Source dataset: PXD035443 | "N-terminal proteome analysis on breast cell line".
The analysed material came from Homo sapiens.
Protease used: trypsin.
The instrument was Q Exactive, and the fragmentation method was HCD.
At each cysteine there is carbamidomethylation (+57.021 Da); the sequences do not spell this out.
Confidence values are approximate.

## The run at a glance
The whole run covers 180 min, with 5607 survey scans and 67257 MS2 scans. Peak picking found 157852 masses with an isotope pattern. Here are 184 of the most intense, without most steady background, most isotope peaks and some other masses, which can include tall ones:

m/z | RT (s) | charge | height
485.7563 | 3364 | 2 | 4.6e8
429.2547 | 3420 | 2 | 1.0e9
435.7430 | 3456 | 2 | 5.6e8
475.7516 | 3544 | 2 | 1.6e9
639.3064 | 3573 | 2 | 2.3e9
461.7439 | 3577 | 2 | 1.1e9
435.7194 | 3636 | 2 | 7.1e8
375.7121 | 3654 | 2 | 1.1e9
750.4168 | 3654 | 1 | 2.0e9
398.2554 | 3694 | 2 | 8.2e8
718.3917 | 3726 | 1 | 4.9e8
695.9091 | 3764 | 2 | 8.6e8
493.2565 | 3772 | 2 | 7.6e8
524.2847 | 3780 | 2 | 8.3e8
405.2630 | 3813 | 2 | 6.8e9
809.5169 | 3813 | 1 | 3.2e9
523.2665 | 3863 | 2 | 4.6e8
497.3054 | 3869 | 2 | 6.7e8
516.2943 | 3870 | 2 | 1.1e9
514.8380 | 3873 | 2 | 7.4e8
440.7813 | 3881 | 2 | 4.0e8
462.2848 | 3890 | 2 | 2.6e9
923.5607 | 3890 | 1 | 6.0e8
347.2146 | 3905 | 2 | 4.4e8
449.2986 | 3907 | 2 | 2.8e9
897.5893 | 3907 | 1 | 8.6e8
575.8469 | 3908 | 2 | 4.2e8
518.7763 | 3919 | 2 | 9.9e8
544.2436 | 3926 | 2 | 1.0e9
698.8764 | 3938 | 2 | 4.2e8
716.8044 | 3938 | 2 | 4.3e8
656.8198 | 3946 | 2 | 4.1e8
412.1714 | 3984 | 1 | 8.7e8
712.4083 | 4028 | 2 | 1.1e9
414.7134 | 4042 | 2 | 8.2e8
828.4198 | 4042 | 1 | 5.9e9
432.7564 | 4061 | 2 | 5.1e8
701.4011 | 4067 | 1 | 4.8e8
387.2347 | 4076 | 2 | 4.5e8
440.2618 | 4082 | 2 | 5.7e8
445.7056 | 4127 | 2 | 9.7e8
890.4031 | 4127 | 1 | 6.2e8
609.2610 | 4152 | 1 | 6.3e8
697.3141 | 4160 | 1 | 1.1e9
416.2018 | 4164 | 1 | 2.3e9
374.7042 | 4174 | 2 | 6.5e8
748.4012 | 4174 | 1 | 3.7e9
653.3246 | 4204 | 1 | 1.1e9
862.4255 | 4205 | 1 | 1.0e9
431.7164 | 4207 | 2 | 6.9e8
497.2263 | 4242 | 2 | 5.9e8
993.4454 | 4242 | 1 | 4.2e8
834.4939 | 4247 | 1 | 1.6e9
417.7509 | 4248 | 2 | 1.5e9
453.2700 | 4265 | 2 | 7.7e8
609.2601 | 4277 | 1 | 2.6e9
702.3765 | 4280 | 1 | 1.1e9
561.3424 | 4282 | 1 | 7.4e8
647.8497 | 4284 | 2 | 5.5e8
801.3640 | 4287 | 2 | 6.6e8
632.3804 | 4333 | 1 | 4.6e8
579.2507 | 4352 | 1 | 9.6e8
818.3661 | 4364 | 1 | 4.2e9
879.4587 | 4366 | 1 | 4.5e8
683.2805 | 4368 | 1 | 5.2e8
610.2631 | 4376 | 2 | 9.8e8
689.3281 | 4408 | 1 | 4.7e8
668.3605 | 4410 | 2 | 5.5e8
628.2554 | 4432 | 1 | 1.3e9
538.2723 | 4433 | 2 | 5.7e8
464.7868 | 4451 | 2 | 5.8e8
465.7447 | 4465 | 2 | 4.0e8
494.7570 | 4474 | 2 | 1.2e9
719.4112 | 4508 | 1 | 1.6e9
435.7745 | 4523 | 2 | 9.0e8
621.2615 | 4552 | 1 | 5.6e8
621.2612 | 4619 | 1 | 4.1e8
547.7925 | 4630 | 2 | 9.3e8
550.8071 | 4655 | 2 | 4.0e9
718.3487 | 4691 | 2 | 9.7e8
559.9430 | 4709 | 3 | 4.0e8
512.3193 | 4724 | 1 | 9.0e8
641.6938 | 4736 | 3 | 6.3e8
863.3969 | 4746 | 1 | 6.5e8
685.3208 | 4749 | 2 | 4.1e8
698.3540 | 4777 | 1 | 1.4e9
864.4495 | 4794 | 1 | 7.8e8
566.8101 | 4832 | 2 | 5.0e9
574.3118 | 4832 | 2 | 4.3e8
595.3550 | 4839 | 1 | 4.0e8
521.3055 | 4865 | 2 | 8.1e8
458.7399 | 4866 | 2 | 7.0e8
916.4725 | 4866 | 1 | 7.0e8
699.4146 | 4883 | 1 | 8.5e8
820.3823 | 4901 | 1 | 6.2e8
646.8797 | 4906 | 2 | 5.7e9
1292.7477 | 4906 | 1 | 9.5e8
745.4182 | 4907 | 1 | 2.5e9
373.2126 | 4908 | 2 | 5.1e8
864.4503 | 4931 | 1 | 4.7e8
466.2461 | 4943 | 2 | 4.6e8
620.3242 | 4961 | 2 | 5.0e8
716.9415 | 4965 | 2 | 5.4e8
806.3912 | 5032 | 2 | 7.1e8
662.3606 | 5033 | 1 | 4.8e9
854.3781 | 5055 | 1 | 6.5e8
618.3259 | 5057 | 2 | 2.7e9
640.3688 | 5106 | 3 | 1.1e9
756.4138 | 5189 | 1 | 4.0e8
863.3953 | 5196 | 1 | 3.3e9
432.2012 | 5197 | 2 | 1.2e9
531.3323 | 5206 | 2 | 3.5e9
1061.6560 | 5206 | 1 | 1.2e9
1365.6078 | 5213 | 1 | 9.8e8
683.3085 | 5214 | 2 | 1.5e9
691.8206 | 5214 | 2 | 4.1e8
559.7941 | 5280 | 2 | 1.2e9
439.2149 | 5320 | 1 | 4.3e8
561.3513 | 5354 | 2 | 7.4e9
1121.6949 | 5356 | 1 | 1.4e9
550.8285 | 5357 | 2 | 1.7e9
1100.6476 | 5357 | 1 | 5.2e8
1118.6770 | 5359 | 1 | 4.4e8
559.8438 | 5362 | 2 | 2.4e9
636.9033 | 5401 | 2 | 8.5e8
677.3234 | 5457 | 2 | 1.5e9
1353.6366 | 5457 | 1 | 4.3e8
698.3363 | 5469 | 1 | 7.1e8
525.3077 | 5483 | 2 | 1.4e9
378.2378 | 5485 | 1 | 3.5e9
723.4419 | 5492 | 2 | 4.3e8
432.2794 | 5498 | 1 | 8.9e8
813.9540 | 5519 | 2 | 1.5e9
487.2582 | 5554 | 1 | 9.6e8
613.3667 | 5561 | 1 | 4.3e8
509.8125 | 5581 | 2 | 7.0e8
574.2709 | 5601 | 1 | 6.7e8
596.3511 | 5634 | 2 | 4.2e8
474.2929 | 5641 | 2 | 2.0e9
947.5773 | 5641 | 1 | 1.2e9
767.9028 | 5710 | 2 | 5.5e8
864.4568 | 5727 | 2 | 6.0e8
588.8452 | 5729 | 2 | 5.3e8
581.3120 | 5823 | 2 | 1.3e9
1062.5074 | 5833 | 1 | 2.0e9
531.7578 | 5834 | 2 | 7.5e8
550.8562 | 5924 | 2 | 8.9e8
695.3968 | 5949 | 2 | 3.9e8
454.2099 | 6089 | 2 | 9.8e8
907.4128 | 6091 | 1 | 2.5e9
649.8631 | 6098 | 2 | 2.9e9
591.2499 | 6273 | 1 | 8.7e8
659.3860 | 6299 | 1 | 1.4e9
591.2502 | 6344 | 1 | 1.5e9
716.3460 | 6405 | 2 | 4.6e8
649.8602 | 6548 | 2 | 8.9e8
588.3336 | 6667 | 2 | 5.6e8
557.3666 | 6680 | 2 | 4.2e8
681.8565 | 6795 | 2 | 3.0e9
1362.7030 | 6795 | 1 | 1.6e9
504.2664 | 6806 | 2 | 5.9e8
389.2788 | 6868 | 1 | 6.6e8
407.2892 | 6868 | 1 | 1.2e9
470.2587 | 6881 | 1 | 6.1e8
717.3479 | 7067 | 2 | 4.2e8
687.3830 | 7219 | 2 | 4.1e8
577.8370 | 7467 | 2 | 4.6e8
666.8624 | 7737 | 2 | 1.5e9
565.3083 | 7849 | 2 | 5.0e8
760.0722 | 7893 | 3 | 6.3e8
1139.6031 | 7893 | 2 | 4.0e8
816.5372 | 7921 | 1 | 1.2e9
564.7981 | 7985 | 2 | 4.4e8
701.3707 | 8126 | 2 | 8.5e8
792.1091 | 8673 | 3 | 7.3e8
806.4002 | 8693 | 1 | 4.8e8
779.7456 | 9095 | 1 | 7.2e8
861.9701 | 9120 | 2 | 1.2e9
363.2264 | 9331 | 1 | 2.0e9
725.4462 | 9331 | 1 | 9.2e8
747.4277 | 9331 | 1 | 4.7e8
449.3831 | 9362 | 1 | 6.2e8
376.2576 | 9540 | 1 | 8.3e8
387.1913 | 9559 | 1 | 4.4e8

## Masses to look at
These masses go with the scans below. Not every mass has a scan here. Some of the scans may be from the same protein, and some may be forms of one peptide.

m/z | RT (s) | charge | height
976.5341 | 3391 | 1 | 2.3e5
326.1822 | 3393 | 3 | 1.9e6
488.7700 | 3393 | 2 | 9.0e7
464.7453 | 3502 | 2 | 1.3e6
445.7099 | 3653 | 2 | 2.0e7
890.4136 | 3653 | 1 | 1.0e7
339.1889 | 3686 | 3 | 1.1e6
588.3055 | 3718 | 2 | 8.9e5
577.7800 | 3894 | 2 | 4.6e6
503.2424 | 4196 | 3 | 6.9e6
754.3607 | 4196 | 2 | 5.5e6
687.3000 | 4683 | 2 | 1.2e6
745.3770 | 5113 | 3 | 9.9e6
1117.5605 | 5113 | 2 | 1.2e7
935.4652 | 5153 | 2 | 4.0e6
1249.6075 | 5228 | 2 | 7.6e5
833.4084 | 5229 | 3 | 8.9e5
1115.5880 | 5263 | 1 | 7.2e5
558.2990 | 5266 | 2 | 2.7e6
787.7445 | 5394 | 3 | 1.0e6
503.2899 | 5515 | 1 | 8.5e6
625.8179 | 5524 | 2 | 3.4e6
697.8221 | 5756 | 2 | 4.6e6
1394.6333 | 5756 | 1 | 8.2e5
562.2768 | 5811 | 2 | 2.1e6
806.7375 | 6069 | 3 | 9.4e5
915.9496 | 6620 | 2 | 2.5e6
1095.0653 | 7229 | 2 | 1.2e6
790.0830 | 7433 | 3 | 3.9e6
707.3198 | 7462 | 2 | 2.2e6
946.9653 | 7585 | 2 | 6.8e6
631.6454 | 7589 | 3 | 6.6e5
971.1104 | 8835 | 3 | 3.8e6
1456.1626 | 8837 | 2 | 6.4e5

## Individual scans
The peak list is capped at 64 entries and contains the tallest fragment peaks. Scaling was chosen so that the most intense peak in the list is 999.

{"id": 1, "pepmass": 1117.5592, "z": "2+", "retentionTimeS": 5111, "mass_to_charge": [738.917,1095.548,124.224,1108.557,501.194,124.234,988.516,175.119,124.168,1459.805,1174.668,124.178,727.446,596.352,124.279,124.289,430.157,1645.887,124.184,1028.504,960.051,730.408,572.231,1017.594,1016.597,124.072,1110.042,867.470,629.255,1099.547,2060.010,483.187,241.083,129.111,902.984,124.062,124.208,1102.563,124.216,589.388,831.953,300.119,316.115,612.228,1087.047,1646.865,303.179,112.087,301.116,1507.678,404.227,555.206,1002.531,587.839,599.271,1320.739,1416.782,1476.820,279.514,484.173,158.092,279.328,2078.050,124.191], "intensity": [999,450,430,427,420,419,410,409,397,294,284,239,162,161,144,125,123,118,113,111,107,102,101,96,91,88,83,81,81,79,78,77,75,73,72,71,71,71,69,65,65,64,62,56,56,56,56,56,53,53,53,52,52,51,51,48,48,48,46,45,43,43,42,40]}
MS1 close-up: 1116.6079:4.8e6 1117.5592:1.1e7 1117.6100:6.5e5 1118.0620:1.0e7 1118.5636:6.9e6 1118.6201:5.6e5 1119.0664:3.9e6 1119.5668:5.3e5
Ions assigned: 175.119 y1 +R, 303.179 y3 +GA, 404.227 y4 +T, 727.446 y7 +PLL, 596.352 y12^2+, 1476.820 y15 +PST, 738.917 y15^2+, 831.953 y17^2+ +GE, 867.470 y18^2+ +A, 902.984 y19^2+ +A, 988.516 y21^2+ +GN, 316.115 b3 +[+42.0106]-SEG, 430.157 b4 +N, 501.194 b5 +A, 572.231 b6 +A, 629.255 b7 +G, 1507.678 b16, 2060.010 b22, 158.092 y1-NH3, 1174.668 y12-NH3, 587.839 y12-NH3^2+, 1459.805 y15-NH3, 730.408 y15-NH3^2+, 1645.887 y17-NH3, 241.083 b2-H2O, 483.187 b5-H2O, 484.173 b5-NH3, 555.206 b6-NH3, 612.228 b7-NH3, 1108.557 p-H2O^2+, 301.116 EGN internal, 112.087 R-NH3 immonium
Peptide call: [+42.0106]-SEGNAAGEPSTPGGPRPLLTGAR
Match confidence: confident, 99%
From: DNA-directed RNA polymerase III subunit RPC4 (POLR3D, P05423)

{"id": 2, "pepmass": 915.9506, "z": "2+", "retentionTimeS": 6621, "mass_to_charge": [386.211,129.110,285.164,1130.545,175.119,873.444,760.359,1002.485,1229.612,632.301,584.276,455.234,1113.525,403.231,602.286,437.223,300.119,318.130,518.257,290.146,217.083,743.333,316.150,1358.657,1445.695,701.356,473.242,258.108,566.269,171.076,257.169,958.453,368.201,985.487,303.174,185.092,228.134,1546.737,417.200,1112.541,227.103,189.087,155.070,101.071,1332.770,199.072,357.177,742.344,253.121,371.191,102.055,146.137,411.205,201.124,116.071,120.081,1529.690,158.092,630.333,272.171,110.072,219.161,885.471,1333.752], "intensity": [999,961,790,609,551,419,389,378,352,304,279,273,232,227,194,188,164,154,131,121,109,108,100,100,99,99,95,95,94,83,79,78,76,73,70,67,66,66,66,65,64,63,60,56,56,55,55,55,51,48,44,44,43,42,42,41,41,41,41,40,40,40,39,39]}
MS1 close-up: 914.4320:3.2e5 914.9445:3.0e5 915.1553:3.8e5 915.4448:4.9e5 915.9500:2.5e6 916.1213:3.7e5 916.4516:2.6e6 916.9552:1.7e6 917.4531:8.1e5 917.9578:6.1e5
Ions assigned: 175.119 y1 +R, 303.174 y2 +Q, 1002.485 y8, 1130.545 y9 +Q, 1229.612 y10 +V, 1358.657 y11 +E, 1445.695 y12 +S, 1546.737 y13 +T, 285.164 b2 +QR, 386.211 b3 +T, 473.242 b4 +S, 602.286 b5 +E, 701.356 b6 +V, 158.092 y1-NH3, 1112.541 y9-H2O, 1113.525 y9-NH3, 1529.690 y13-NH3, 368.201 b3-H2O, 455.234 b4-H2O, 584.276 b5-H2O, 101.071 a1, 257.169 a2, 171.076 TS-H2O internal, 189.087 TS internal, 199.072 SE-H2O internal, 217.083 SE internal, 228.134 VQ internal, 300.119 TSE-H2O internal, 316.150 SEV internal, 318.130 TSE internal, 357.177 EVQ internal, 417.200 TSEV internal, 102.055 E immonium
Peptide call: QRTSEVQDLQDEVQR
Match confidence: confident, 99%
From: Epidermal growth factor receptor substrate 15 (EPS15, P42566)

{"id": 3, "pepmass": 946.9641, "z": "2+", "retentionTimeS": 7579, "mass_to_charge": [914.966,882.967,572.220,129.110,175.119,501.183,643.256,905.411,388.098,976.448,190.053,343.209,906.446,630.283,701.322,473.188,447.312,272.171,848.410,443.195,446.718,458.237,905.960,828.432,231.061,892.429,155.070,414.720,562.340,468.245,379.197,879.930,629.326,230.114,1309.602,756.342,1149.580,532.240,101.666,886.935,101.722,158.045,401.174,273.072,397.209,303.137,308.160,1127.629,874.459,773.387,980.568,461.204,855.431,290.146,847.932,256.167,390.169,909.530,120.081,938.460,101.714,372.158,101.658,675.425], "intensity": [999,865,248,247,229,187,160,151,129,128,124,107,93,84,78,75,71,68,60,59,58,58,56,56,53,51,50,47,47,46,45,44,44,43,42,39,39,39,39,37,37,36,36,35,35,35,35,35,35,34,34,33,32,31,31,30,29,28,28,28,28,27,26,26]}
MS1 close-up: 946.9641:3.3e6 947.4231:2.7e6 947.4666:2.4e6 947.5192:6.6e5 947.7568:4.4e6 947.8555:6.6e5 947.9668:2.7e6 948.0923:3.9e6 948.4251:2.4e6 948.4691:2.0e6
Ions assigned: 175.119 y1 +R, 290.146 y2 +D, 892.429 y7, 190.053 b1 +[+42.0106]-M[+15.9949], 303.137 b2 +I, 390.169 b3 +S, 461.204 b4 +A, 532.240 b5 +A, 773.387 b7 +QL, 828.432 y7-CH4SO, 372.158 b3-H2O, 397.209 b4-CH4SO, 443.195 b4-H2O, 468.245 b5-CH4SO, 914.966 p-CH4SO^2+
Peptide call: [+42.0106]-M[+15.9949]ISAAQLLDELM[+15.9949]GRDR
Match confidence: fairly confident, 90%
From: Luc7-like protein 3 (LUC7L3, O95232)

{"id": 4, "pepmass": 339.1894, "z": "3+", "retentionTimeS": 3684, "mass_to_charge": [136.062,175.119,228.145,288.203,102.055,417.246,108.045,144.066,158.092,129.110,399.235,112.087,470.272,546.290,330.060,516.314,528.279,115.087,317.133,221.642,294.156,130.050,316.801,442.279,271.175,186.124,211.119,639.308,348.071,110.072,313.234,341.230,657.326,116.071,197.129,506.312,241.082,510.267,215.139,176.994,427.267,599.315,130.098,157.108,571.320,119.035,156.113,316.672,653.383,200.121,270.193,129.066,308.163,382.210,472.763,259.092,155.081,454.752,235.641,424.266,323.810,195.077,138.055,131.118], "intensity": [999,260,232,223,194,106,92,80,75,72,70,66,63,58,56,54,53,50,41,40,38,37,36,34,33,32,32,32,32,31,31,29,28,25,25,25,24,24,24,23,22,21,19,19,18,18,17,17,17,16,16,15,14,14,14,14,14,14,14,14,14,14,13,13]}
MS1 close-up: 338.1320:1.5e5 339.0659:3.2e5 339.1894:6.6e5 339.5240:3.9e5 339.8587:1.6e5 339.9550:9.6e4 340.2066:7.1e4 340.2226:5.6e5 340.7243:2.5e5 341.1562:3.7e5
Ions assigned: 175.119 y1 +R, 288.203 y2 +I, 417.246 y3 +E, 546.290 y4 +E, 228.145 b2 +RA, 341.230 b3 +L, 470.272 b4 +E, 235.641 b4^2+, 599.315 b5 +E, 157.108 y1-H2O, 158.092 y1-NH3, 270.193 y2-H2O, 271.175 y2-NH3, 399.235 y3-H2O, 200.121 y3-H2O^2+, 528.279 y4-H2O, 657.326 y5-H2O, 211.119 b2-NH3, 313.234 a3, 442.279 a4, 571.320 a5, 102.055 E immonium, 112.087 R-NH3 immonium
Peptide call: RALEEEIR
Match confidence: confident, 99%
From: Spectrin beta chain, non-erythrocytic 2 (SPTBN2, O15020)

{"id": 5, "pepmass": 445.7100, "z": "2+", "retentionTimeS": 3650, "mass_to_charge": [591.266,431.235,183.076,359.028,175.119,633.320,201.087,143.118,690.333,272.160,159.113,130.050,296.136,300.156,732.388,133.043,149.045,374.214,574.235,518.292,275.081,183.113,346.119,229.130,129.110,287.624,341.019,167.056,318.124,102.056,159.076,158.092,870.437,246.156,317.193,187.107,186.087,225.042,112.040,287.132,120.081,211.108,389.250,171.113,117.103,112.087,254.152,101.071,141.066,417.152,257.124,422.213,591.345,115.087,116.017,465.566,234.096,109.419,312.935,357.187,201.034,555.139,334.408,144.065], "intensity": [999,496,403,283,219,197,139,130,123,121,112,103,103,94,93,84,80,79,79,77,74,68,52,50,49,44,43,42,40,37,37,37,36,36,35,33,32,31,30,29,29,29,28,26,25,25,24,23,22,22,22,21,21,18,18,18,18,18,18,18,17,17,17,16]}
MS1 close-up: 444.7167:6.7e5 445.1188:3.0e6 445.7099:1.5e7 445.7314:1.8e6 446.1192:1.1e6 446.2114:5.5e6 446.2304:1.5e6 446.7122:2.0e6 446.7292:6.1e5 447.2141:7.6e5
Ions assigned: 175.119 y1 +R, 246.156 y2 +A, 317.193 y3 +A, 374.214 y4 +G, 431.235 y5 +G, 591.266 y6 +C, 296.136 y6^2+, 690.333 y7 +V, 130.050 b1 +[+42.0106]-S, 201.087 b2 +A, 300.156 b3 +V, 158.092 y1-NH3, 229.130 y2-NH3, 357.187 y4-NH3, 287.624 y6-NH3^2+, 183.076 b2-H2O, 102.056 a1, 272.160 a3, 143.118 AV-CO internal, 171.113 AV internal, 186.087 GGA internal, 257.124 GGAA internal, 275.081 CGG internal, 346.119 CGGA internal, 112.087 R-NH3 immonium, 133.043 C(cam) immonium
Peptide call: [+42.0106]-SAVCGGAAR
Match confidence: confident, 99%
From: Peroxisomal targeting signal 2 receptor (PEX7, O00628)

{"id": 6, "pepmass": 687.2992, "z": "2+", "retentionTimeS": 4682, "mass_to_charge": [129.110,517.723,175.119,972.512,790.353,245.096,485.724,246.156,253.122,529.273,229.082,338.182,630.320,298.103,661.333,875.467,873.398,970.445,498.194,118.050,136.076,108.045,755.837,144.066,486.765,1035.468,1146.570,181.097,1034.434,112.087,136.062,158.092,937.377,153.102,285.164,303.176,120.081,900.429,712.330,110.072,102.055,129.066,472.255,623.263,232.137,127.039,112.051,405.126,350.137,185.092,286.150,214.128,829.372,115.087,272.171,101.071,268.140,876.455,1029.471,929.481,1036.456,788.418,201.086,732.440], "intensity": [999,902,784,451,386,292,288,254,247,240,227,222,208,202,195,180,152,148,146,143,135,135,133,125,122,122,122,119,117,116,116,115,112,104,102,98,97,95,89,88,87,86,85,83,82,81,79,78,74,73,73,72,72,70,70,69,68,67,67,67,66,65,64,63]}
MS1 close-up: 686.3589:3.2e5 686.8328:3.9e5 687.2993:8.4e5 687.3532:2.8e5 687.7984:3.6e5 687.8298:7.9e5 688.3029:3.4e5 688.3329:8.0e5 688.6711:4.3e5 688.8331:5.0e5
Ions assigned: 175.119 y1 +R, 246.156 y2 +A, 472.255 y4 +PE, 529.273 y5 +G, 630.320 y6 +T, 790.353 y7 +C, 1034.434 y9 +PM[+15.9949], 517.723 y9^2+, 158.092 y1-NH3, 970.445 y9-CH4SO, 485.724 y9-CH4SO^2+, 623.263 y11-NH3^2+, 405.126 PM[+15.9949]C internal, 101.071 Q immonium, 102.055 E immonium, 112.087 R-NH3 immonium
Peptide call: [-17.0265]-QEVPM[+15.9949]CTGPEAR
Match confidence: fairly confident, 90%
From: Constitutive coactivator of peroxisome proliferator-activated receptor gamma (FAM120B, Q96EK7)

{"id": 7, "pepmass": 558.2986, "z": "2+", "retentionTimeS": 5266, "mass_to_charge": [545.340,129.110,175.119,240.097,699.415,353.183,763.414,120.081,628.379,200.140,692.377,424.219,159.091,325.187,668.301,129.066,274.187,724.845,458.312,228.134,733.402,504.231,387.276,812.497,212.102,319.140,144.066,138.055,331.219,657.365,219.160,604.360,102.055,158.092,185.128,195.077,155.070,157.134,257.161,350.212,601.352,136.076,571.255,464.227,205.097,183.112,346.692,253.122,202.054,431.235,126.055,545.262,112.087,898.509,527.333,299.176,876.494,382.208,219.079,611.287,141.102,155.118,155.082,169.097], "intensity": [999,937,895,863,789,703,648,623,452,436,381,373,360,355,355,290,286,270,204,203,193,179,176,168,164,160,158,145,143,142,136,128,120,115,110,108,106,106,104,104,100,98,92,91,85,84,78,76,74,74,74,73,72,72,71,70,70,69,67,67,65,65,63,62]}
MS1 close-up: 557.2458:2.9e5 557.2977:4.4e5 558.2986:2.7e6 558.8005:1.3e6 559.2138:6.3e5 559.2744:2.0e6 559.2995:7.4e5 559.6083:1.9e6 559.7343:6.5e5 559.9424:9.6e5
Ions assigned: 175.119 y1 +R, 274.187 y2 +V, 387.276 y3 +I, 458.312 y4 +A, 545.340 y5 +S, 692.377 y6 +M[+15.9949], 346.692 y6^2+, 763.414 y7 +A, 382.208 y7^2+, 876.494 y8 +I, 240.097 b2 +[-17.0265]-QQ, 353.183 b3 +I, 424.219 b4 +A, 571.255 b5 +M[+15.9949], 158.092 y1-NH3, 257.161 y2-NH3, 527.333 y5-H2O, 628.379 y6-CH4SO, 699.415 y7-CH4SO, 350.212 y7-CH4SO^2+, 812.497 y8-CH4SO, 212.102 a2, 325.187 a3, 157.134 IA-CO internal, 185.128 IA internal, 219.079 AM[+15.9949] internal, 112.087 R-NH3 immonium
Peptide call: [-17.0265]-QQIAM[+15.9949]SAIVR
Match confidence: confident, 99%
From: Citron Rho-interacting kinase (CIT, O14578)

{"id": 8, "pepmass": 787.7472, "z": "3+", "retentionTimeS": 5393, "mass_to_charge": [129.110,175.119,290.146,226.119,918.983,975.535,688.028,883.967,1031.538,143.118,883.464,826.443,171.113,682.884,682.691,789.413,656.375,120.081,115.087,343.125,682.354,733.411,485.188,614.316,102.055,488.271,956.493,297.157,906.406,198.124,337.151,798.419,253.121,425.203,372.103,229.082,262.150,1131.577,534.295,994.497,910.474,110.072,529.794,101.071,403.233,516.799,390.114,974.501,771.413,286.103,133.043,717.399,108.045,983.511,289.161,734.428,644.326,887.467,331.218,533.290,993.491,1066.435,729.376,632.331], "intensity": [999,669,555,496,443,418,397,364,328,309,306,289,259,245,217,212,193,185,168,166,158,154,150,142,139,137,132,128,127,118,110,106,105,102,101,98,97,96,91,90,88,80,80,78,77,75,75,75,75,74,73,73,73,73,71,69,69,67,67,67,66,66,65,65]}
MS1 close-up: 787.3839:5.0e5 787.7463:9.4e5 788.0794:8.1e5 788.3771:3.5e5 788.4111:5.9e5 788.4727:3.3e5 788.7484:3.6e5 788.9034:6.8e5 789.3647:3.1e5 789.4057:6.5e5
Ions assigned: 175.119 y1 +R, 290.146 y2 +D, 682.884 y12^2+, 733.411 y13^2+ +T, 826.443 y15^2+ +GE, 883.464 y16^2+ +N, 918.983 y17^2+ +A, 1031.538 y19^2+ +PQ, 688.028 y19^3+, 171.113 b2 +GL, 789.413 y14-NH3^2+, 910.474 y17-NH3^2+, 974.501 y18-NH3^2+, 143.118 a2, 297.157 PQA internal, 101.071 Q immonium, 102.055 E immonium, 883.967 y16^2+ isotope
Peptide call: GLEPQANGETPQVAVIVRPDDR
Match confidence: fairly confident, 90%
From: Eukaryotic translation initiation factor 4 gamma 1 (EIF4G1, Q04637)

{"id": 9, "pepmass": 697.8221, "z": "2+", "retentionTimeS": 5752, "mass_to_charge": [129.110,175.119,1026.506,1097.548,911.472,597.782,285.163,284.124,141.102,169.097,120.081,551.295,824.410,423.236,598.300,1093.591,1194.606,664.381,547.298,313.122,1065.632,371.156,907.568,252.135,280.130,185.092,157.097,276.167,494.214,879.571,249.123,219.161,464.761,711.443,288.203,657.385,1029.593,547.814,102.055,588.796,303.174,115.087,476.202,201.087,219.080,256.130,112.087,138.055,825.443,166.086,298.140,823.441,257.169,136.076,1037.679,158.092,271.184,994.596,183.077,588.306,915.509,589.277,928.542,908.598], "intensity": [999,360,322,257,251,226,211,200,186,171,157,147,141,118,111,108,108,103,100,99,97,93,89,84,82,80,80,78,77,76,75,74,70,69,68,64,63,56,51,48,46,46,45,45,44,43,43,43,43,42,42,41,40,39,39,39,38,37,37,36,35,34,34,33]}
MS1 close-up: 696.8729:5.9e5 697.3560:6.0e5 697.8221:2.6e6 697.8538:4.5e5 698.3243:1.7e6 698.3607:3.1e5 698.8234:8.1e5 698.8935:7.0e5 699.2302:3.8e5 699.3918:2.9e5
Ions assigned: 175.119 y1 +R, 276.167 y2 +T, 423.236 y3 +F, 551.295 y4 +Q, 664.381 y5 +I, 824.410 y6 +C, 597.782 y10^2+, 201.087 b2 +[+42.0106]-AS, 298.140 b3 +P, 158.092 y1-NH3, 183.077 b2-H2O, 280.130 b3-H2O, 256.130 SPA internal, 284.124 PAD internal, 371.156 SPAD internal, 112.087 R-NH3 immonium, 120.081 F immonium
Peptide call: [+42.0106]-ASPADSCIQFTR
Match confidence: confident, 99%
From: B-cell lymphoma 6 protein (BCL6, P41182)

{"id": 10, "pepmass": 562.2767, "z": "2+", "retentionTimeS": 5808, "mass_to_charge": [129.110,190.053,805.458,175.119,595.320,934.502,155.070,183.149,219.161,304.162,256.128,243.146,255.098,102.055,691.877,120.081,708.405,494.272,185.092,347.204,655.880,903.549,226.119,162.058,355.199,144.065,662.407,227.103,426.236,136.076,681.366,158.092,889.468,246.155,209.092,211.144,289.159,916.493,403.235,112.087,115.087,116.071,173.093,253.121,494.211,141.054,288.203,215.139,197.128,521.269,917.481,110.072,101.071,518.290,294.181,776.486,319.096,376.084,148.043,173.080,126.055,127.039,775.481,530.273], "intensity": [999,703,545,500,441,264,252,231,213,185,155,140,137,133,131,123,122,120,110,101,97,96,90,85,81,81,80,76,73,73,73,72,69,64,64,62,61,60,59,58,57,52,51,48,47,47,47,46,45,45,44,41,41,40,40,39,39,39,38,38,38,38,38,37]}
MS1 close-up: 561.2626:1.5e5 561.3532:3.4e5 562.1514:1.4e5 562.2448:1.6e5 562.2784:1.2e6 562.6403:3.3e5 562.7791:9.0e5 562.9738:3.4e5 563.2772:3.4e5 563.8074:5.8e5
Ions assigned: 175.119 y1 +R, 246.155 y2 +A, 347.204 y3 +T, 494.272 y4 +F, 595.320 y5 +T, 708.405 y6 +I, 805.458 y7 +P, 403.235 y7^2+, 934.502 y8 +E, 190.053 b1 +[+42.0106]-M[+15.9949], 319.096 b2 +E, 158.092 y1-NH3, 289.159 y5-H2O^2+, 916.493 y8-H2O, 917.481 y8-NH3, 255.098 b2-CH4SO, 162.058 a1, 173.093 TA internal, 183.149 PI-CO internal, 197.128 IT-H2O internal, 209.092 EP-H2O internal, 211.144 PI internal, 215.139 IT internal, 227.103 EP internal, 102.055 E immonium, 112.087 R-NH3 immonium, 120.081 F immonium
Peptide call: [+42.0106]-M[+15.9949]EPITFTAR
Match confidence: confident, 99%
From: TBC1 domain family member 1 (TBC1D1, Q86TI0)

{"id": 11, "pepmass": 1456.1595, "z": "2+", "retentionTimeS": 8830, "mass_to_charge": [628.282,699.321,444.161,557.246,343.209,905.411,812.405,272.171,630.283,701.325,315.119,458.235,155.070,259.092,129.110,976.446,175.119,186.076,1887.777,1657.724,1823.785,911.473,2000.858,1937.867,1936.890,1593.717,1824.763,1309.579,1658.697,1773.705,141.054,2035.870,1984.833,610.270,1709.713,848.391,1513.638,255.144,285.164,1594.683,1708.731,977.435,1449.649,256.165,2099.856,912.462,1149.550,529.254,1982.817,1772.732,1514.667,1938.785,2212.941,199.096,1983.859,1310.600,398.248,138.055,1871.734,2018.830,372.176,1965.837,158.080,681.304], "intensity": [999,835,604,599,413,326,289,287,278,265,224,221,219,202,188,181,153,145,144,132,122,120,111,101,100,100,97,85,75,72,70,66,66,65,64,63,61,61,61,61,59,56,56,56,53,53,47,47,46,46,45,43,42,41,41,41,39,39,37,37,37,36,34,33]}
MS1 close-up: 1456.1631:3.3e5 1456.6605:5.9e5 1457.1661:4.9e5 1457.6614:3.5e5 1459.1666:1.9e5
Ions assigned: 175.119 y1 +R, 272.171 y2 +P, 343.209 y3 +A, 458.235 y4 +D, 630.283 y6 +GD, 259.092 b2 +[+42.0106]-TD, 255.144 y2-NH3
Peptide call: [+42.0106]-TDNELSALVVDNGSGM[+15.9949]CKAGFGGDDAPR
Match confidence: fairly confident, 90%
From: Beta-actin-like protein 2 (ACTBL2, Q562R1)

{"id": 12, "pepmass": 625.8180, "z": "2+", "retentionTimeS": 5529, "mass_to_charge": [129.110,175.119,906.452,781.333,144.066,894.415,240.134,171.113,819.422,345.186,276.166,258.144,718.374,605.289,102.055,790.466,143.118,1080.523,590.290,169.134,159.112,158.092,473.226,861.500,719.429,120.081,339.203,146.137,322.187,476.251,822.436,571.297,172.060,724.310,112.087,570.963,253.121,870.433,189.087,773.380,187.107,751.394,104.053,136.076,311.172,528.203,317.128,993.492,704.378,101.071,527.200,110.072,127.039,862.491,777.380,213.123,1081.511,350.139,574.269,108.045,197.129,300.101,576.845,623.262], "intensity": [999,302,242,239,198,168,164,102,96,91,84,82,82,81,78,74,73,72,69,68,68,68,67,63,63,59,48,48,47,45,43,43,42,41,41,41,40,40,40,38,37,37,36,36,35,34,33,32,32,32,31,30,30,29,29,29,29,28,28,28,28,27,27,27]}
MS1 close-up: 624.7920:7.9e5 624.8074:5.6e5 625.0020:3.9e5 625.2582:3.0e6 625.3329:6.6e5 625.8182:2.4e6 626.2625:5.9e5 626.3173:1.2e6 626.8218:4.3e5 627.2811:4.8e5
Ions assigned: 175.119 y1 +R, 623.262 y5, 724.310 y6 +T, 781.333 y7 +G, 894.415 y8 +L, 993.492 y9 +V, 1080.523 y10 +S, 171.113 b2 +VA, 258.144 b3 +S, 158.092 y1-NH3, 240.134 b3-H2O, 339.203 b4-H2O, 870.433 b9-H2O, 143.118 a2, 102.055 E immonium, 104.053 M immonium, 112.087 R-NH3 immonium
Peptide call: VASVLGTMEMGR
Match confidence: confident, 99%
From: Aflatoxin B1 aldehyde reductase member 2 (AKR7A2, O43488)

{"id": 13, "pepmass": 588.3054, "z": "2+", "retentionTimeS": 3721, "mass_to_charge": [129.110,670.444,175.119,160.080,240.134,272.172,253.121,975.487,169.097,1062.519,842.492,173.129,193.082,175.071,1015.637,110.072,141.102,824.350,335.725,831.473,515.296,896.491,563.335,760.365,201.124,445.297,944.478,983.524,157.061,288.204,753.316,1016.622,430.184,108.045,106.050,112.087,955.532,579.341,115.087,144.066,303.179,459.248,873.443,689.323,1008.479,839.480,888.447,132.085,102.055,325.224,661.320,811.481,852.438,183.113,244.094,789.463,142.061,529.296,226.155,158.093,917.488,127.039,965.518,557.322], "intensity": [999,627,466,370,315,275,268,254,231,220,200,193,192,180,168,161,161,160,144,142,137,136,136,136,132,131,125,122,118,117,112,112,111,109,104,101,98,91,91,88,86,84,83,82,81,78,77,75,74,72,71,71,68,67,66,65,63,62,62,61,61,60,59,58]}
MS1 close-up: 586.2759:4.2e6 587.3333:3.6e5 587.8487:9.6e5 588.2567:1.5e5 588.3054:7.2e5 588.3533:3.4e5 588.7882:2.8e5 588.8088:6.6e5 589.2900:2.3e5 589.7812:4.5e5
Ions assigned: 106.050 y1 +S, 193.082 y2 +S, 661.320 y8, 888.447 y10 +AR, 975.487 y11 +S, 1062.519 y12 +S, 201.124 b2 +LS, 515.296 b5 +SAR, 839.480 b9, 896.491 b10 +G, 983.524 b11 +S, 175.071 y2-H2O, 183.113 b2-H2O, 965.518 b11-H2O, 173.129 a2, 811.481 a9, 955.532 a11, 112.087 R-NH3 immonium
Peptide call: LSSARPGGLGSSS
Match confidence: confident, 99%
From: Keratin, type II cytoskeletal 7 (KRT7, P08729) (or a close relative)

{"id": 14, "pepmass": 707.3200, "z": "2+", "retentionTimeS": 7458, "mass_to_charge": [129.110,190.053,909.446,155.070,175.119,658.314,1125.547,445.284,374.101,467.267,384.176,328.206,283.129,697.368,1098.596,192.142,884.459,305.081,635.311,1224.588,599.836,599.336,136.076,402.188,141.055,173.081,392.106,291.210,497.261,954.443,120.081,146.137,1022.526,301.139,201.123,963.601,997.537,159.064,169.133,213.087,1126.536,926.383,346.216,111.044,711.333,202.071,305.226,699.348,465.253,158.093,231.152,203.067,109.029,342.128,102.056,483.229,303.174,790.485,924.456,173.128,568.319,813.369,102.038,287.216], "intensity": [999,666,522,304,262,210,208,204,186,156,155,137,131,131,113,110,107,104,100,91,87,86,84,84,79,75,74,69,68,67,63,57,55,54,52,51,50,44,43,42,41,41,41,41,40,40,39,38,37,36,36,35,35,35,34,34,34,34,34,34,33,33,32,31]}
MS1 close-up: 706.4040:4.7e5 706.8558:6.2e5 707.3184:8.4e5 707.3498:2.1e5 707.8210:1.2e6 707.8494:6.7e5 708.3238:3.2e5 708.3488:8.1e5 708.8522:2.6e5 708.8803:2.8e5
Ions assigned: 175.119 y1 +R, 568.319 y4 +FFV, 697.368 y5 +E, 909.446 y7 +PD, 1022.526 y8 +L, 1224.588 y10 +DS, 190.053 b1 +[+42.0106]-M[+15.9949], 305.081 b2 +D, 392.106 b3 +S, 158.093 y1-NH3, 374.101 b3-H2O, 342.128 PDE internal, 102.056 E immonium, 120.081 F immonium
Peptide call: [+42.0106]-M[+15.9949]DSLPDEFFVR
Match confidence: confident, 99%
From: E3 ubiquitin-protein ligase DZIP3 (DZIP3, Q86Y13)

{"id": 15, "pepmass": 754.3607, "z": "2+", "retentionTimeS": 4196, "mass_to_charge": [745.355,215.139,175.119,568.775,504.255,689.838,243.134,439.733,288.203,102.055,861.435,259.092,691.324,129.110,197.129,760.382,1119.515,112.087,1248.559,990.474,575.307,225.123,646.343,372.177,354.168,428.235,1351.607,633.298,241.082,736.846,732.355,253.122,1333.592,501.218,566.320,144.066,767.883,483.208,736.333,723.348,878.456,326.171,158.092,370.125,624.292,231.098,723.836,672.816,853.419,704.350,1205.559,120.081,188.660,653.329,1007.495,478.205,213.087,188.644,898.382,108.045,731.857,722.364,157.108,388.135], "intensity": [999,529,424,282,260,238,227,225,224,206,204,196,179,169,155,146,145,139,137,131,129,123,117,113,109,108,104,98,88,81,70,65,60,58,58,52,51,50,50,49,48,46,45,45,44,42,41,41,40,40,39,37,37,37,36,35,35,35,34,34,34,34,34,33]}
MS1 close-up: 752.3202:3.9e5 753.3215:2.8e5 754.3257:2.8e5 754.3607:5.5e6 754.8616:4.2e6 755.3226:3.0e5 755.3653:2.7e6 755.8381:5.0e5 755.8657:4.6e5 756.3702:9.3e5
Ions assigned: 175.119 y1 +R, 878.456 y7, 439.733 y7^2+, 1007.495 y8 +E, 504.255 y8^2+, 568.775 y9^2+ +E, 633.298 y10^2+ +E, 689.838 y11^2+ +L, 243.134 b2 +EL, 372.177 b3 +E, 501.218 b4 +E, 1333.592 b11, 157.108 y1-H2O, 158.092 y1-NH3, 428.235 y3-NH3, 575.307 y4-NH3, 646.343 y5-NH3, 760.382 y6-NH3, 861.435 y7-NH3, 990.474 y8-NH3, 1119.515 y9-NH3, 1248.559 y10-NH3, 624.292 y10-H2O^2+, 225.123 b2-H2O, 354.168 b3-H2O, 483.208 b4-H2O, 898.382 b8-H2O, 102.055 a1, 215.139 a2, 745.355 p-H2O^2+, 213.087 ET-H2O internal, 231.098 ET internal, 241.082 EE-H2O internal, 259.092 EE internal, 370.125 EEE-H2O internal, 388.135 EEE internal, 112.087 R-NH3 immonium, 120.081 F immonium
Peptide call: ELEEETNAFNRR
Match confidence: confident, 99%
From: Septin-8 (SEPTIN8, Q92599)

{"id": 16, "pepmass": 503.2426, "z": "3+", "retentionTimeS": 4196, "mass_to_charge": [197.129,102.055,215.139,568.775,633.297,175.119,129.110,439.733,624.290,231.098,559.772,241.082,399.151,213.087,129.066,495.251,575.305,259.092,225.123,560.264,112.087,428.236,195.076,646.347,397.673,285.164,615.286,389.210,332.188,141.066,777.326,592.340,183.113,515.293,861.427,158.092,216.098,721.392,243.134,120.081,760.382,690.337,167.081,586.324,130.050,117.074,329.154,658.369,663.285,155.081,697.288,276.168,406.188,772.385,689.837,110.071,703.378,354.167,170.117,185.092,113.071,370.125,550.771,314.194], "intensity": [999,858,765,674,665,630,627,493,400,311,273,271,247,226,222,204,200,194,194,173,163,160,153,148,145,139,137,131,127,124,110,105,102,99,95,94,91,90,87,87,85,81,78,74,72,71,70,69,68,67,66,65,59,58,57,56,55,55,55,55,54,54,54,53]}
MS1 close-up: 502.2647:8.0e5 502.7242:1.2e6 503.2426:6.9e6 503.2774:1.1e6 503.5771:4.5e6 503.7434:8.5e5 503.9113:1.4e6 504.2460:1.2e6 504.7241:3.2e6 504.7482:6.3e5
The same neutral mass as scan 15, at another charge and at about the same time. The peaks in common include scan 15's b2, y1, y7^2+, y9^2+, y10^2+ and y11^2+.
Ions assigned: 175.119 y1 +R, 332.188 y5^2+, 389.210 y6^2+ +N, 439.733 y7^2+ +T, 568.775 y9^2+ +EE, 633.297 y10^2+ +E, 689.837 y11^2+ +L, 243.134 b2 +EL, 158.092 y1-NH3, 314.194 y2-NH3, 428.236 y3-NH3, 575.305 y4-NH3, 646.347 y5-NH3, 760.382 y6-NH3, 861.427 y7-NH3, 495.251 y8-H2O^2+, 559.772 y9-H2O^2+, 560.264 y9-NH3^2+, 624.290 y10-H2O^2+, 225.123 b2-H2O, 354.167 b3-H2O, 102.055 a1, 215.139 a2, 213.087 ET-H2O internal, 216.098 TN internal, 231.098 ET internal, 241.082 EE-H2O internal, 259.092 EE internal, 112.087 R-NH3 immonium, 120.081 F immonium, 690.337 y11^2+ isotope
Peptide call: ELEEETNAFNRR
Match confidence: confident, 99%
From: Septin-8 (SEPTIN8, Q92599)

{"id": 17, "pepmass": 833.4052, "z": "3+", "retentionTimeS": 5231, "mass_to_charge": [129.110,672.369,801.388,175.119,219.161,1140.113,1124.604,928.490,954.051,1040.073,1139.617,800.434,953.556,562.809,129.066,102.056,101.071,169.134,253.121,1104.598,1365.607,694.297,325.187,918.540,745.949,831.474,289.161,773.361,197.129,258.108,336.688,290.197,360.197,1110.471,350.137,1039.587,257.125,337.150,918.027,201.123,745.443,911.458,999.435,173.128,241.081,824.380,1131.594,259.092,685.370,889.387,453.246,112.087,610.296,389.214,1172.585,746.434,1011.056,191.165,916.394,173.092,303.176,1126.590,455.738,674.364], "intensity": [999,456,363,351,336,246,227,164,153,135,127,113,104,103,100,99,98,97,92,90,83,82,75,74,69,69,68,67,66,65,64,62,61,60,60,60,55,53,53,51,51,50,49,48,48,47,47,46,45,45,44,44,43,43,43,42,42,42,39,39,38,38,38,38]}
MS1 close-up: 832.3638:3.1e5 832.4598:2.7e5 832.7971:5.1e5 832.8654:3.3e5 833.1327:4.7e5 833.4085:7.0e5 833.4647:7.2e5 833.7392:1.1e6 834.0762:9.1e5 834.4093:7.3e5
Ions assigned: 175.119 y1 +R, 389.214 y3 +VD, 672.369 y6 +PSV, 336.688 y6^2+, 800.434 y7 +Q, 928.490 y8 +Q, 1124.604 y10 +PV, 562.809 y10^2+, 129.066 b2 +GA, 258.108 b3 +E, 916.394 b10, 911.458 y8-NH3, 455.738 y8-H2O^2+, 999.435 b11-H2O, 101.071 a2, 325.187 PVQ internal, 453.246 PVQQ internal, 102.056 E immonium, 112.087 R-NH3 immonium
Peptide call: GAEADGSTQVTVEEPVQQPSVVDR
Match confidence: fairly confident, 90%
From: Perilipin-3 (PLIN3, O60664)

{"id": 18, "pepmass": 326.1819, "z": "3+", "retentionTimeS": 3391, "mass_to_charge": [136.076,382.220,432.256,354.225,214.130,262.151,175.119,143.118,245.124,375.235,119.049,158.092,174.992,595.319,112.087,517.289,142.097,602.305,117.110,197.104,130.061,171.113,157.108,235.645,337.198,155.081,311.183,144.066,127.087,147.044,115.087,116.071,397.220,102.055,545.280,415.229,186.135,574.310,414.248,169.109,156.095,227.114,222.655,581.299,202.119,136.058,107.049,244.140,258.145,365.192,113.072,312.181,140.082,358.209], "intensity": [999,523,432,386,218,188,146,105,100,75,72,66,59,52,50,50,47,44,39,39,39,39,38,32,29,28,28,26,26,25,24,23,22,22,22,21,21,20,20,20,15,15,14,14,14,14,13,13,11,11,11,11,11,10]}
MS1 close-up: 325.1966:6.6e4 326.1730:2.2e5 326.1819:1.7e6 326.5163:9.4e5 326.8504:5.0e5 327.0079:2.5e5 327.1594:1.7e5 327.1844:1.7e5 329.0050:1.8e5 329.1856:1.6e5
Ions assigned: 175.119 y1 +R, 262.151 y2 +S, 375.235 y3 +L, 432.256 y4 +G, 595.319 y5 +Y, 214.130 b2 +RG, 311.183 b3 +P, 156.095 b3^2+, 382.220 b4 +A, 545.280 b5 +Y, 602.305 b6 +G, 157.108 y1-H2O, 158.092 y1-NH3, 244.140 y2-H2O, 245.124 y2-NH3, 358.209 y3-NH3, 414.248 y4-H2O, 415.229 y4-NH3, 197.104 b2-NH3, 365.192 b4-NH3, 186.135 a2, 354.225 a4, 517.289 a5, 574.310 a6, 127.087 GP-CO internal, 143.118 GL-CO internal, 155.081 GP internal, 171.113 GL internal, 258.145 GLS internal, 112.087 R-NH3 immonium, 136.076 Y immonium
Peptide call: RGPAYGLSR
Match confidence: confident, 99%
From: Transgelin-2 (TAGLN2, P37802)

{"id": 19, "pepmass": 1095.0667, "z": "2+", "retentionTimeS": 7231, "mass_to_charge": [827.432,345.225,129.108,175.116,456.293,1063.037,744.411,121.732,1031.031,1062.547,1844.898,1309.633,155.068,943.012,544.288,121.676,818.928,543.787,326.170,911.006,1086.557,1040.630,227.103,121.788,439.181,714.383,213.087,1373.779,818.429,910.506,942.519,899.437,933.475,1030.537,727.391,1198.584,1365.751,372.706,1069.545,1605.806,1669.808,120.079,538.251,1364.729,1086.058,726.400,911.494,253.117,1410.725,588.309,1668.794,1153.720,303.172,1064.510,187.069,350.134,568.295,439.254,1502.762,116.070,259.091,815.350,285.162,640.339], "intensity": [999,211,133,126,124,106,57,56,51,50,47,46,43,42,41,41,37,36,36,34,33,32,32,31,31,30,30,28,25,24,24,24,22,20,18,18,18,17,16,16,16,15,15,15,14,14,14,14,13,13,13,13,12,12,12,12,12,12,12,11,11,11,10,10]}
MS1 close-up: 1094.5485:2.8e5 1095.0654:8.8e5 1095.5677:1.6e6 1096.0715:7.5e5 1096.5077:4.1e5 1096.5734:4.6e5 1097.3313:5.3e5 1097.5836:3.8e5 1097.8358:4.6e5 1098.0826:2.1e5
Ions assigned: 175.116 y1 +R, 345.225 y3 +GL, 588.309 y5 +QD, 744.411 y6 +R, 1086.557 y10, 543.787 y10^2+, 714.383 y13^2+ +VLE, 827.432 y15^2+ +PE, 933.475 y17^2+ +PD, 1844.898 b17, 726.400 y6-H2O, 727.391 y6-NH3, 899.437 y8-NH3, 1069.545 y10-NH3, 1198.584 y11-NH3, 1410.725 y13-NH3, 818.429 y15-H2O^2+, 818.928 y15-NH3^2+, 1030.537 y19-H2O^2+, 1031.031 y19-NH3^2+, 1086.058 p-H2O^2+, 213.087 PD internal, 227.103 PE internal, 326.170 LPD internal, 439.181 PDPE internal, 439.254 PEVL internal, 538.251 PDPEV internal, 568.295 PEVLE internal, 544.288 y10^2+ isotope
Peptide call: [-17.0265]-QVLPDPEVLEAVGDRQDGLR
Match confidence: fairly confident, 90%
From: Pre-B-cell leukemia transcription factor-interacting protein 1 (PBXIP1, Q96AQ6)

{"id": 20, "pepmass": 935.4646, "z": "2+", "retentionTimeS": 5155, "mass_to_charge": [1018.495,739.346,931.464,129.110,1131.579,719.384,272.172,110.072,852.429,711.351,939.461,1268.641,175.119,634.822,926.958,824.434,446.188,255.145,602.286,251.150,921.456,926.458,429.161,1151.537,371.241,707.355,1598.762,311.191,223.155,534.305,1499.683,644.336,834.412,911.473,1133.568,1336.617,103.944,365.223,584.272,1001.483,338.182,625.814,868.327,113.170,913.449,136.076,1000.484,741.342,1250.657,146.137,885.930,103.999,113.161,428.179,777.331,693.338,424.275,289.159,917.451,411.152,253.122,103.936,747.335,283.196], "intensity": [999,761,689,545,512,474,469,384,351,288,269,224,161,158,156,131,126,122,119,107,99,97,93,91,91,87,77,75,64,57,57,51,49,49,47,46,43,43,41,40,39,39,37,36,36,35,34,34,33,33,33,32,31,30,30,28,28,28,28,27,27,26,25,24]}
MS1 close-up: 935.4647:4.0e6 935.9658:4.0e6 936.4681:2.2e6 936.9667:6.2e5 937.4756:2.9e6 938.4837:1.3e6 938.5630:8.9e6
Ions assigned: 175.119 y1 +R, 272.172 y2 +P, 371.241 y3 +V, 1018.495 y8, 1131.579 y9 +L, 1268.641 y10 +H, 634.822 y10^2+, 255.145 y2-NH3, 1000.484 y8-H2O, 1001.483 y8-NH3, 1250.657 y10-H2O, 625.814 y10-H2O^2+, 741.342 b13-NH3^2+, 926.458 p-NH3^2+, 110.072 H immonium, 129.110 R immonium, 926.958 p-NH3^2+ isotope
Peptide call: EPSSSLHLEGWM[+15.9949]KVPR via the M+1 peak
Match confidence: tentative, 40%
From: Citron Rho-interacting kinase (CIT, O14578), if the peptide is right

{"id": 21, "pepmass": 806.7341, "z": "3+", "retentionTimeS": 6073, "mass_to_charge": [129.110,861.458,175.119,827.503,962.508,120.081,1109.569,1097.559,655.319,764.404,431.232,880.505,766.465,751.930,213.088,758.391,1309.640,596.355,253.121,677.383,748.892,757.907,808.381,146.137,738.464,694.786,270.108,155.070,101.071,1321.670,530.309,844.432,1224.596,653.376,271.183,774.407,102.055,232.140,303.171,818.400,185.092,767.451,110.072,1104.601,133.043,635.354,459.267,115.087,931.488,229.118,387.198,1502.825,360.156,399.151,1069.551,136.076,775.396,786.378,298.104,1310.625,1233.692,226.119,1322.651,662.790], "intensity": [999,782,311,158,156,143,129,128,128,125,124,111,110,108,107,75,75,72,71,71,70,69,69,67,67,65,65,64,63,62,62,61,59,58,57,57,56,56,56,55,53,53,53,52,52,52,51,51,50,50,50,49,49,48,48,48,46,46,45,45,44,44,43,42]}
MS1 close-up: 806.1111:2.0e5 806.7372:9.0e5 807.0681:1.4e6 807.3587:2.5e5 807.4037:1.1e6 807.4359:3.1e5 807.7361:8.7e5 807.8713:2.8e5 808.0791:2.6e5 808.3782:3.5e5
Ions assigned: 175.119 y1 +R, 232.140 y2 +G, 459.267 y4 +NL, 530.309 y5 +A, 677.383 y6 +F, 764.404 y7 +S, 861.458 y8 +P, 431.232 y8^2+, 962.508 y9 +T, 1109.569 y10 +F, 1224.596 y11 +D, 1321.670 y12 +P, 596.355 b5, 653.376 b6 +G, 766.465 b7 +I, 880.505 b8 +N, 1097.559 b10 +CG, 1309.640 b12 +PD, 655.319 b12^2+, 844.432 y8-NH3, 635.354 b6-H2O, 738.464 a7, 185.092 PS internal, 213.088 PD internal, 270.108 GPD internal, 360.156 PDF internal, 101.071 Q immonium, 120.081 F immonium, 133.043 C(cam) immonium
Peptide call: PTRLQGINCGPDFTPSFANLGR
Match confidence: confident, 99%
From: Eukaryotic translation initiation factor 4 gamma 1 (EIF4G1, Q04637)

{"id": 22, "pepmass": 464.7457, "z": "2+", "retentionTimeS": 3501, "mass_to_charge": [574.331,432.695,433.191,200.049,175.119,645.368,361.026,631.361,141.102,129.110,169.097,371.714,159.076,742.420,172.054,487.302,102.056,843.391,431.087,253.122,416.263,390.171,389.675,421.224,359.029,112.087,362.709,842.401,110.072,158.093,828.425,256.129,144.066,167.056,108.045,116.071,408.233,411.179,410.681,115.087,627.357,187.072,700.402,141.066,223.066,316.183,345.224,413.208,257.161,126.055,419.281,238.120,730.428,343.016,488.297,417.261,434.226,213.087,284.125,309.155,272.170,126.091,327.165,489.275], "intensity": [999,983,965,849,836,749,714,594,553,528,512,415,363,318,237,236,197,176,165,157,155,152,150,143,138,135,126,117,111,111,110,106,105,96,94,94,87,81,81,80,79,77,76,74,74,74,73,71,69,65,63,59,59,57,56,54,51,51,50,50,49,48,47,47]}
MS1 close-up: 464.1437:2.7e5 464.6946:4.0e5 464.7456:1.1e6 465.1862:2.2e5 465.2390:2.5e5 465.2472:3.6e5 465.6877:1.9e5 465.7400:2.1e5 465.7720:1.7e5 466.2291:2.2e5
Ions assigned: 175.119 y1 +R, 345.224 y3 +AV, 416.263 y4 +A, 487.302 y5 +A, 574.331 y6 +S, 645.368 y7 +A, 742.420 y8 +P, 371.714 y8^2+, 187.072 b2 +DA, 284.125 b3 +P, 158.093 y1-NH3, 257.161 y2-NH3, 627.357 y7-H2O, 362.709 y8-H2O^2+, 159.076 a2, 256.129 a3, 327.165 APAS internal, 112.087 R-NH3 immonium
Peptide call: DAPASAAAVR
Match confidence: confident, 99%
From: Aflatoxin B1 aldehyde reductase member 2 (AKR7A2, O43488)

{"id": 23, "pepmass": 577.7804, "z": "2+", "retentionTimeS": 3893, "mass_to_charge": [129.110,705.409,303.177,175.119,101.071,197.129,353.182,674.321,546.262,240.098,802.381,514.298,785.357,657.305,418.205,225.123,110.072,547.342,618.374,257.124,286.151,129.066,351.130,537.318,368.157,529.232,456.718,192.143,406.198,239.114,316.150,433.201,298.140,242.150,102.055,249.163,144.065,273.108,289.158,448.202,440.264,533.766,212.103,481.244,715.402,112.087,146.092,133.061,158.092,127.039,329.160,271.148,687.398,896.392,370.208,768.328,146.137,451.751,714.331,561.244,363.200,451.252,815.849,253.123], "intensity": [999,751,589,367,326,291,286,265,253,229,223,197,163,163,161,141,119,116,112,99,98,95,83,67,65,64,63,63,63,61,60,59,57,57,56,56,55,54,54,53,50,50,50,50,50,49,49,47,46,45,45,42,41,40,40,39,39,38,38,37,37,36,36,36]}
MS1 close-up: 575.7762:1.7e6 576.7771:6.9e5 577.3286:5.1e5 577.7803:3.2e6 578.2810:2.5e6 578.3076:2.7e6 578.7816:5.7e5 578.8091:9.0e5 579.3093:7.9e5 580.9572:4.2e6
Ions assigned: 175.119 y1 +R, 303.177 y2 +Q, 418.205 y3 +D, 546.262 y4 +Q, 674.321 y5 +Q, 802.381 y6 +Q, 225.123 b2 +[-17.0265]-QL, 353.182 b3 +Q, 481.244 b4 +Q, 158.092 y1-NH3, 286.151 y2-NH3, 529.232 y4-NH3, 785.357 y6-NH3, 456.718 y7-H2O^2+, 197.129 a2, 370.208 LQQ internal, 101.071 Q immonium, 112.087 R-NH3 immonium
Peptide call: [-17.0265]-QLQQQQDQR
Match confidence: confident, 99%
From: Bromodomain and WD repeat-containing protein 1 (BRWD1, Q9NSI6)

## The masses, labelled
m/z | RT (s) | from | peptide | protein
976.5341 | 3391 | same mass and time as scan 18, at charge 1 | RGPAYGLSR | TAGLN2
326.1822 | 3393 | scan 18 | RGPAYGLSR | TAGLN2
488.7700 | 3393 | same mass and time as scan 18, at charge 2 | RGPAYGLSR | TAGLN2
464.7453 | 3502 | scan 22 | DAPASAAAVR | AKR7A2
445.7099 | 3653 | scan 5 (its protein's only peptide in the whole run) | [+42.0106]-SAVCGGAAR | PEX7 (rests on one peptide)
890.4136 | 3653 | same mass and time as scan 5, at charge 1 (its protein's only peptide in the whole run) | [+42.0106]-SAVCGGAAR | PEX7 (rests on one peptide)
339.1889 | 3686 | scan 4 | RALEEEIR | SPTBN2
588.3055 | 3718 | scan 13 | LSSARPGGLGSSS | KRT7 (or a close relative)
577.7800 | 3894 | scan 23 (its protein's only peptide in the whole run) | [-17.0265]-QLQQQQDQR | BRWD1 (rests on one peptide)
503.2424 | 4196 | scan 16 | ELEEETNAFNRR | SEPTIN8
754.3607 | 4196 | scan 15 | ELEEETNAFNRR | SEPTIN8
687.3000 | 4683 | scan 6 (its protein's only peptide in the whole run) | [-17.0265]-QEVPM[+15.9949]CTGPEAR | FAM120B (rests on one peptide)
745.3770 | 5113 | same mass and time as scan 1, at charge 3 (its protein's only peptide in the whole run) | [+42.0106]-SEGNAAGEPSTPGGPRPLLTGAR | POLR3D (rests on one peptide)
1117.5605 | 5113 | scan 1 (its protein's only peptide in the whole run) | [+42.0106]-SEGNAAGEPSTPGGPRPLLTGAR | POLR3D (rests on one peptide)
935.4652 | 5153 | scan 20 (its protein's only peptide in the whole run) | EPSSSLHLEGWM[+15.9949]KVPR via the M+1 peak (only a guess) | CIT, if the peptide is right (rests on one peptide)
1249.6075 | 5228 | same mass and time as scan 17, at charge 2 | GAEADGSTQVTVEEPVQQPSVVDR | PLIN3
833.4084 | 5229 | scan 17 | GAEADGSTQVTVEEPVQQPSVVDR | PLIN3
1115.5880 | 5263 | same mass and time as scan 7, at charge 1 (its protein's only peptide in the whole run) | [-17.0265]-QQIAM[+15.9949]SAIVR | CIT (rests on one peptide)
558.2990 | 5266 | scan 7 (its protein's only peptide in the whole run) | [-17.0265]-QQIAM[+15.9949]SAIVR | CIT (rests on one peptide)
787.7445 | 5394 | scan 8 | GLEPQANGETPQVAVIVRPDDR | EIF4G1
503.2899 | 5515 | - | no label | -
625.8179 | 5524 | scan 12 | VASVLGTMEMGR | AKR7A2
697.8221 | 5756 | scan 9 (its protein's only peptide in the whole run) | [+42.0106]-ASPADSCIQFTR | BCL6 (rests on one peptide)
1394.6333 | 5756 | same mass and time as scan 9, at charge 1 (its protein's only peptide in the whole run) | [+42.0106]-ASPADSCIQFTR | BCL6 (rests on one peptide)
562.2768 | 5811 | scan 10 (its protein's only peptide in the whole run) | [+42.0106]-M[+15.9949]EPITFTAR | TBC1D1 (rests on one peptide)
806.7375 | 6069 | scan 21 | PTRLQGINCGPDFTPSFANLGR | EIF4G1
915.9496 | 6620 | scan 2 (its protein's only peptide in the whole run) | QRTSEVQDLQDEVQR | EPS15 (rests on one peptide)
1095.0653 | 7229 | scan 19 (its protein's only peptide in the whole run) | [-17.0265]-QVLPDPEVLEAVGDRQDGLR | PBXIP1 (rests on one peptide)
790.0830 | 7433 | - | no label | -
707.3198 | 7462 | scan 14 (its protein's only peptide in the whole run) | [+42.0106]-M[+15.9949]DSLPDEFFVR | DZIP3 (rests on one peptide)
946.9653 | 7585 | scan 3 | [+42.0106]-M[+15.9949]ISAAQLLDELM[+15.9949]GRDR | LUC7L3
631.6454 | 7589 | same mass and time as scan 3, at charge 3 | [+42.0106]-M[+15.9949]ISAAQLLDELM[+15.9949]GRDR | LUC7L3
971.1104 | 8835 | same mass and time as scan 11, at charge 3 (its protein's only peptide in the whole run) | [+42.0106]-TDNELSALVVDNGSGM[+15.9949]CKAGFGGDDAPR | ACTBL2 (rests on one peptide)
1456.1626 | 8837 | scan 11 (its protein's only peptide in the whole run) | [+42.0106]-TDNELSALVVDNGSGM[+15.9949]CKAGFGGDDAPR | ACTBL2 (rests on one peptide)

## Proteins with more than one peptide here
- Scans 8 and 21: 2 peptides of Eukaryotic translation initiation factor 4 gamma 1 (EIF4G1, Q04637). These scans cover residues 214-235 and 654-675 of its 1599 residues.
- Scans 12 and 22: 2 peptides of Aflatoxin B1 aldehyde reductase member 2 (AKR7A2, O43488). These scans cover residues 38-49 and 52-61 of its 359 residues.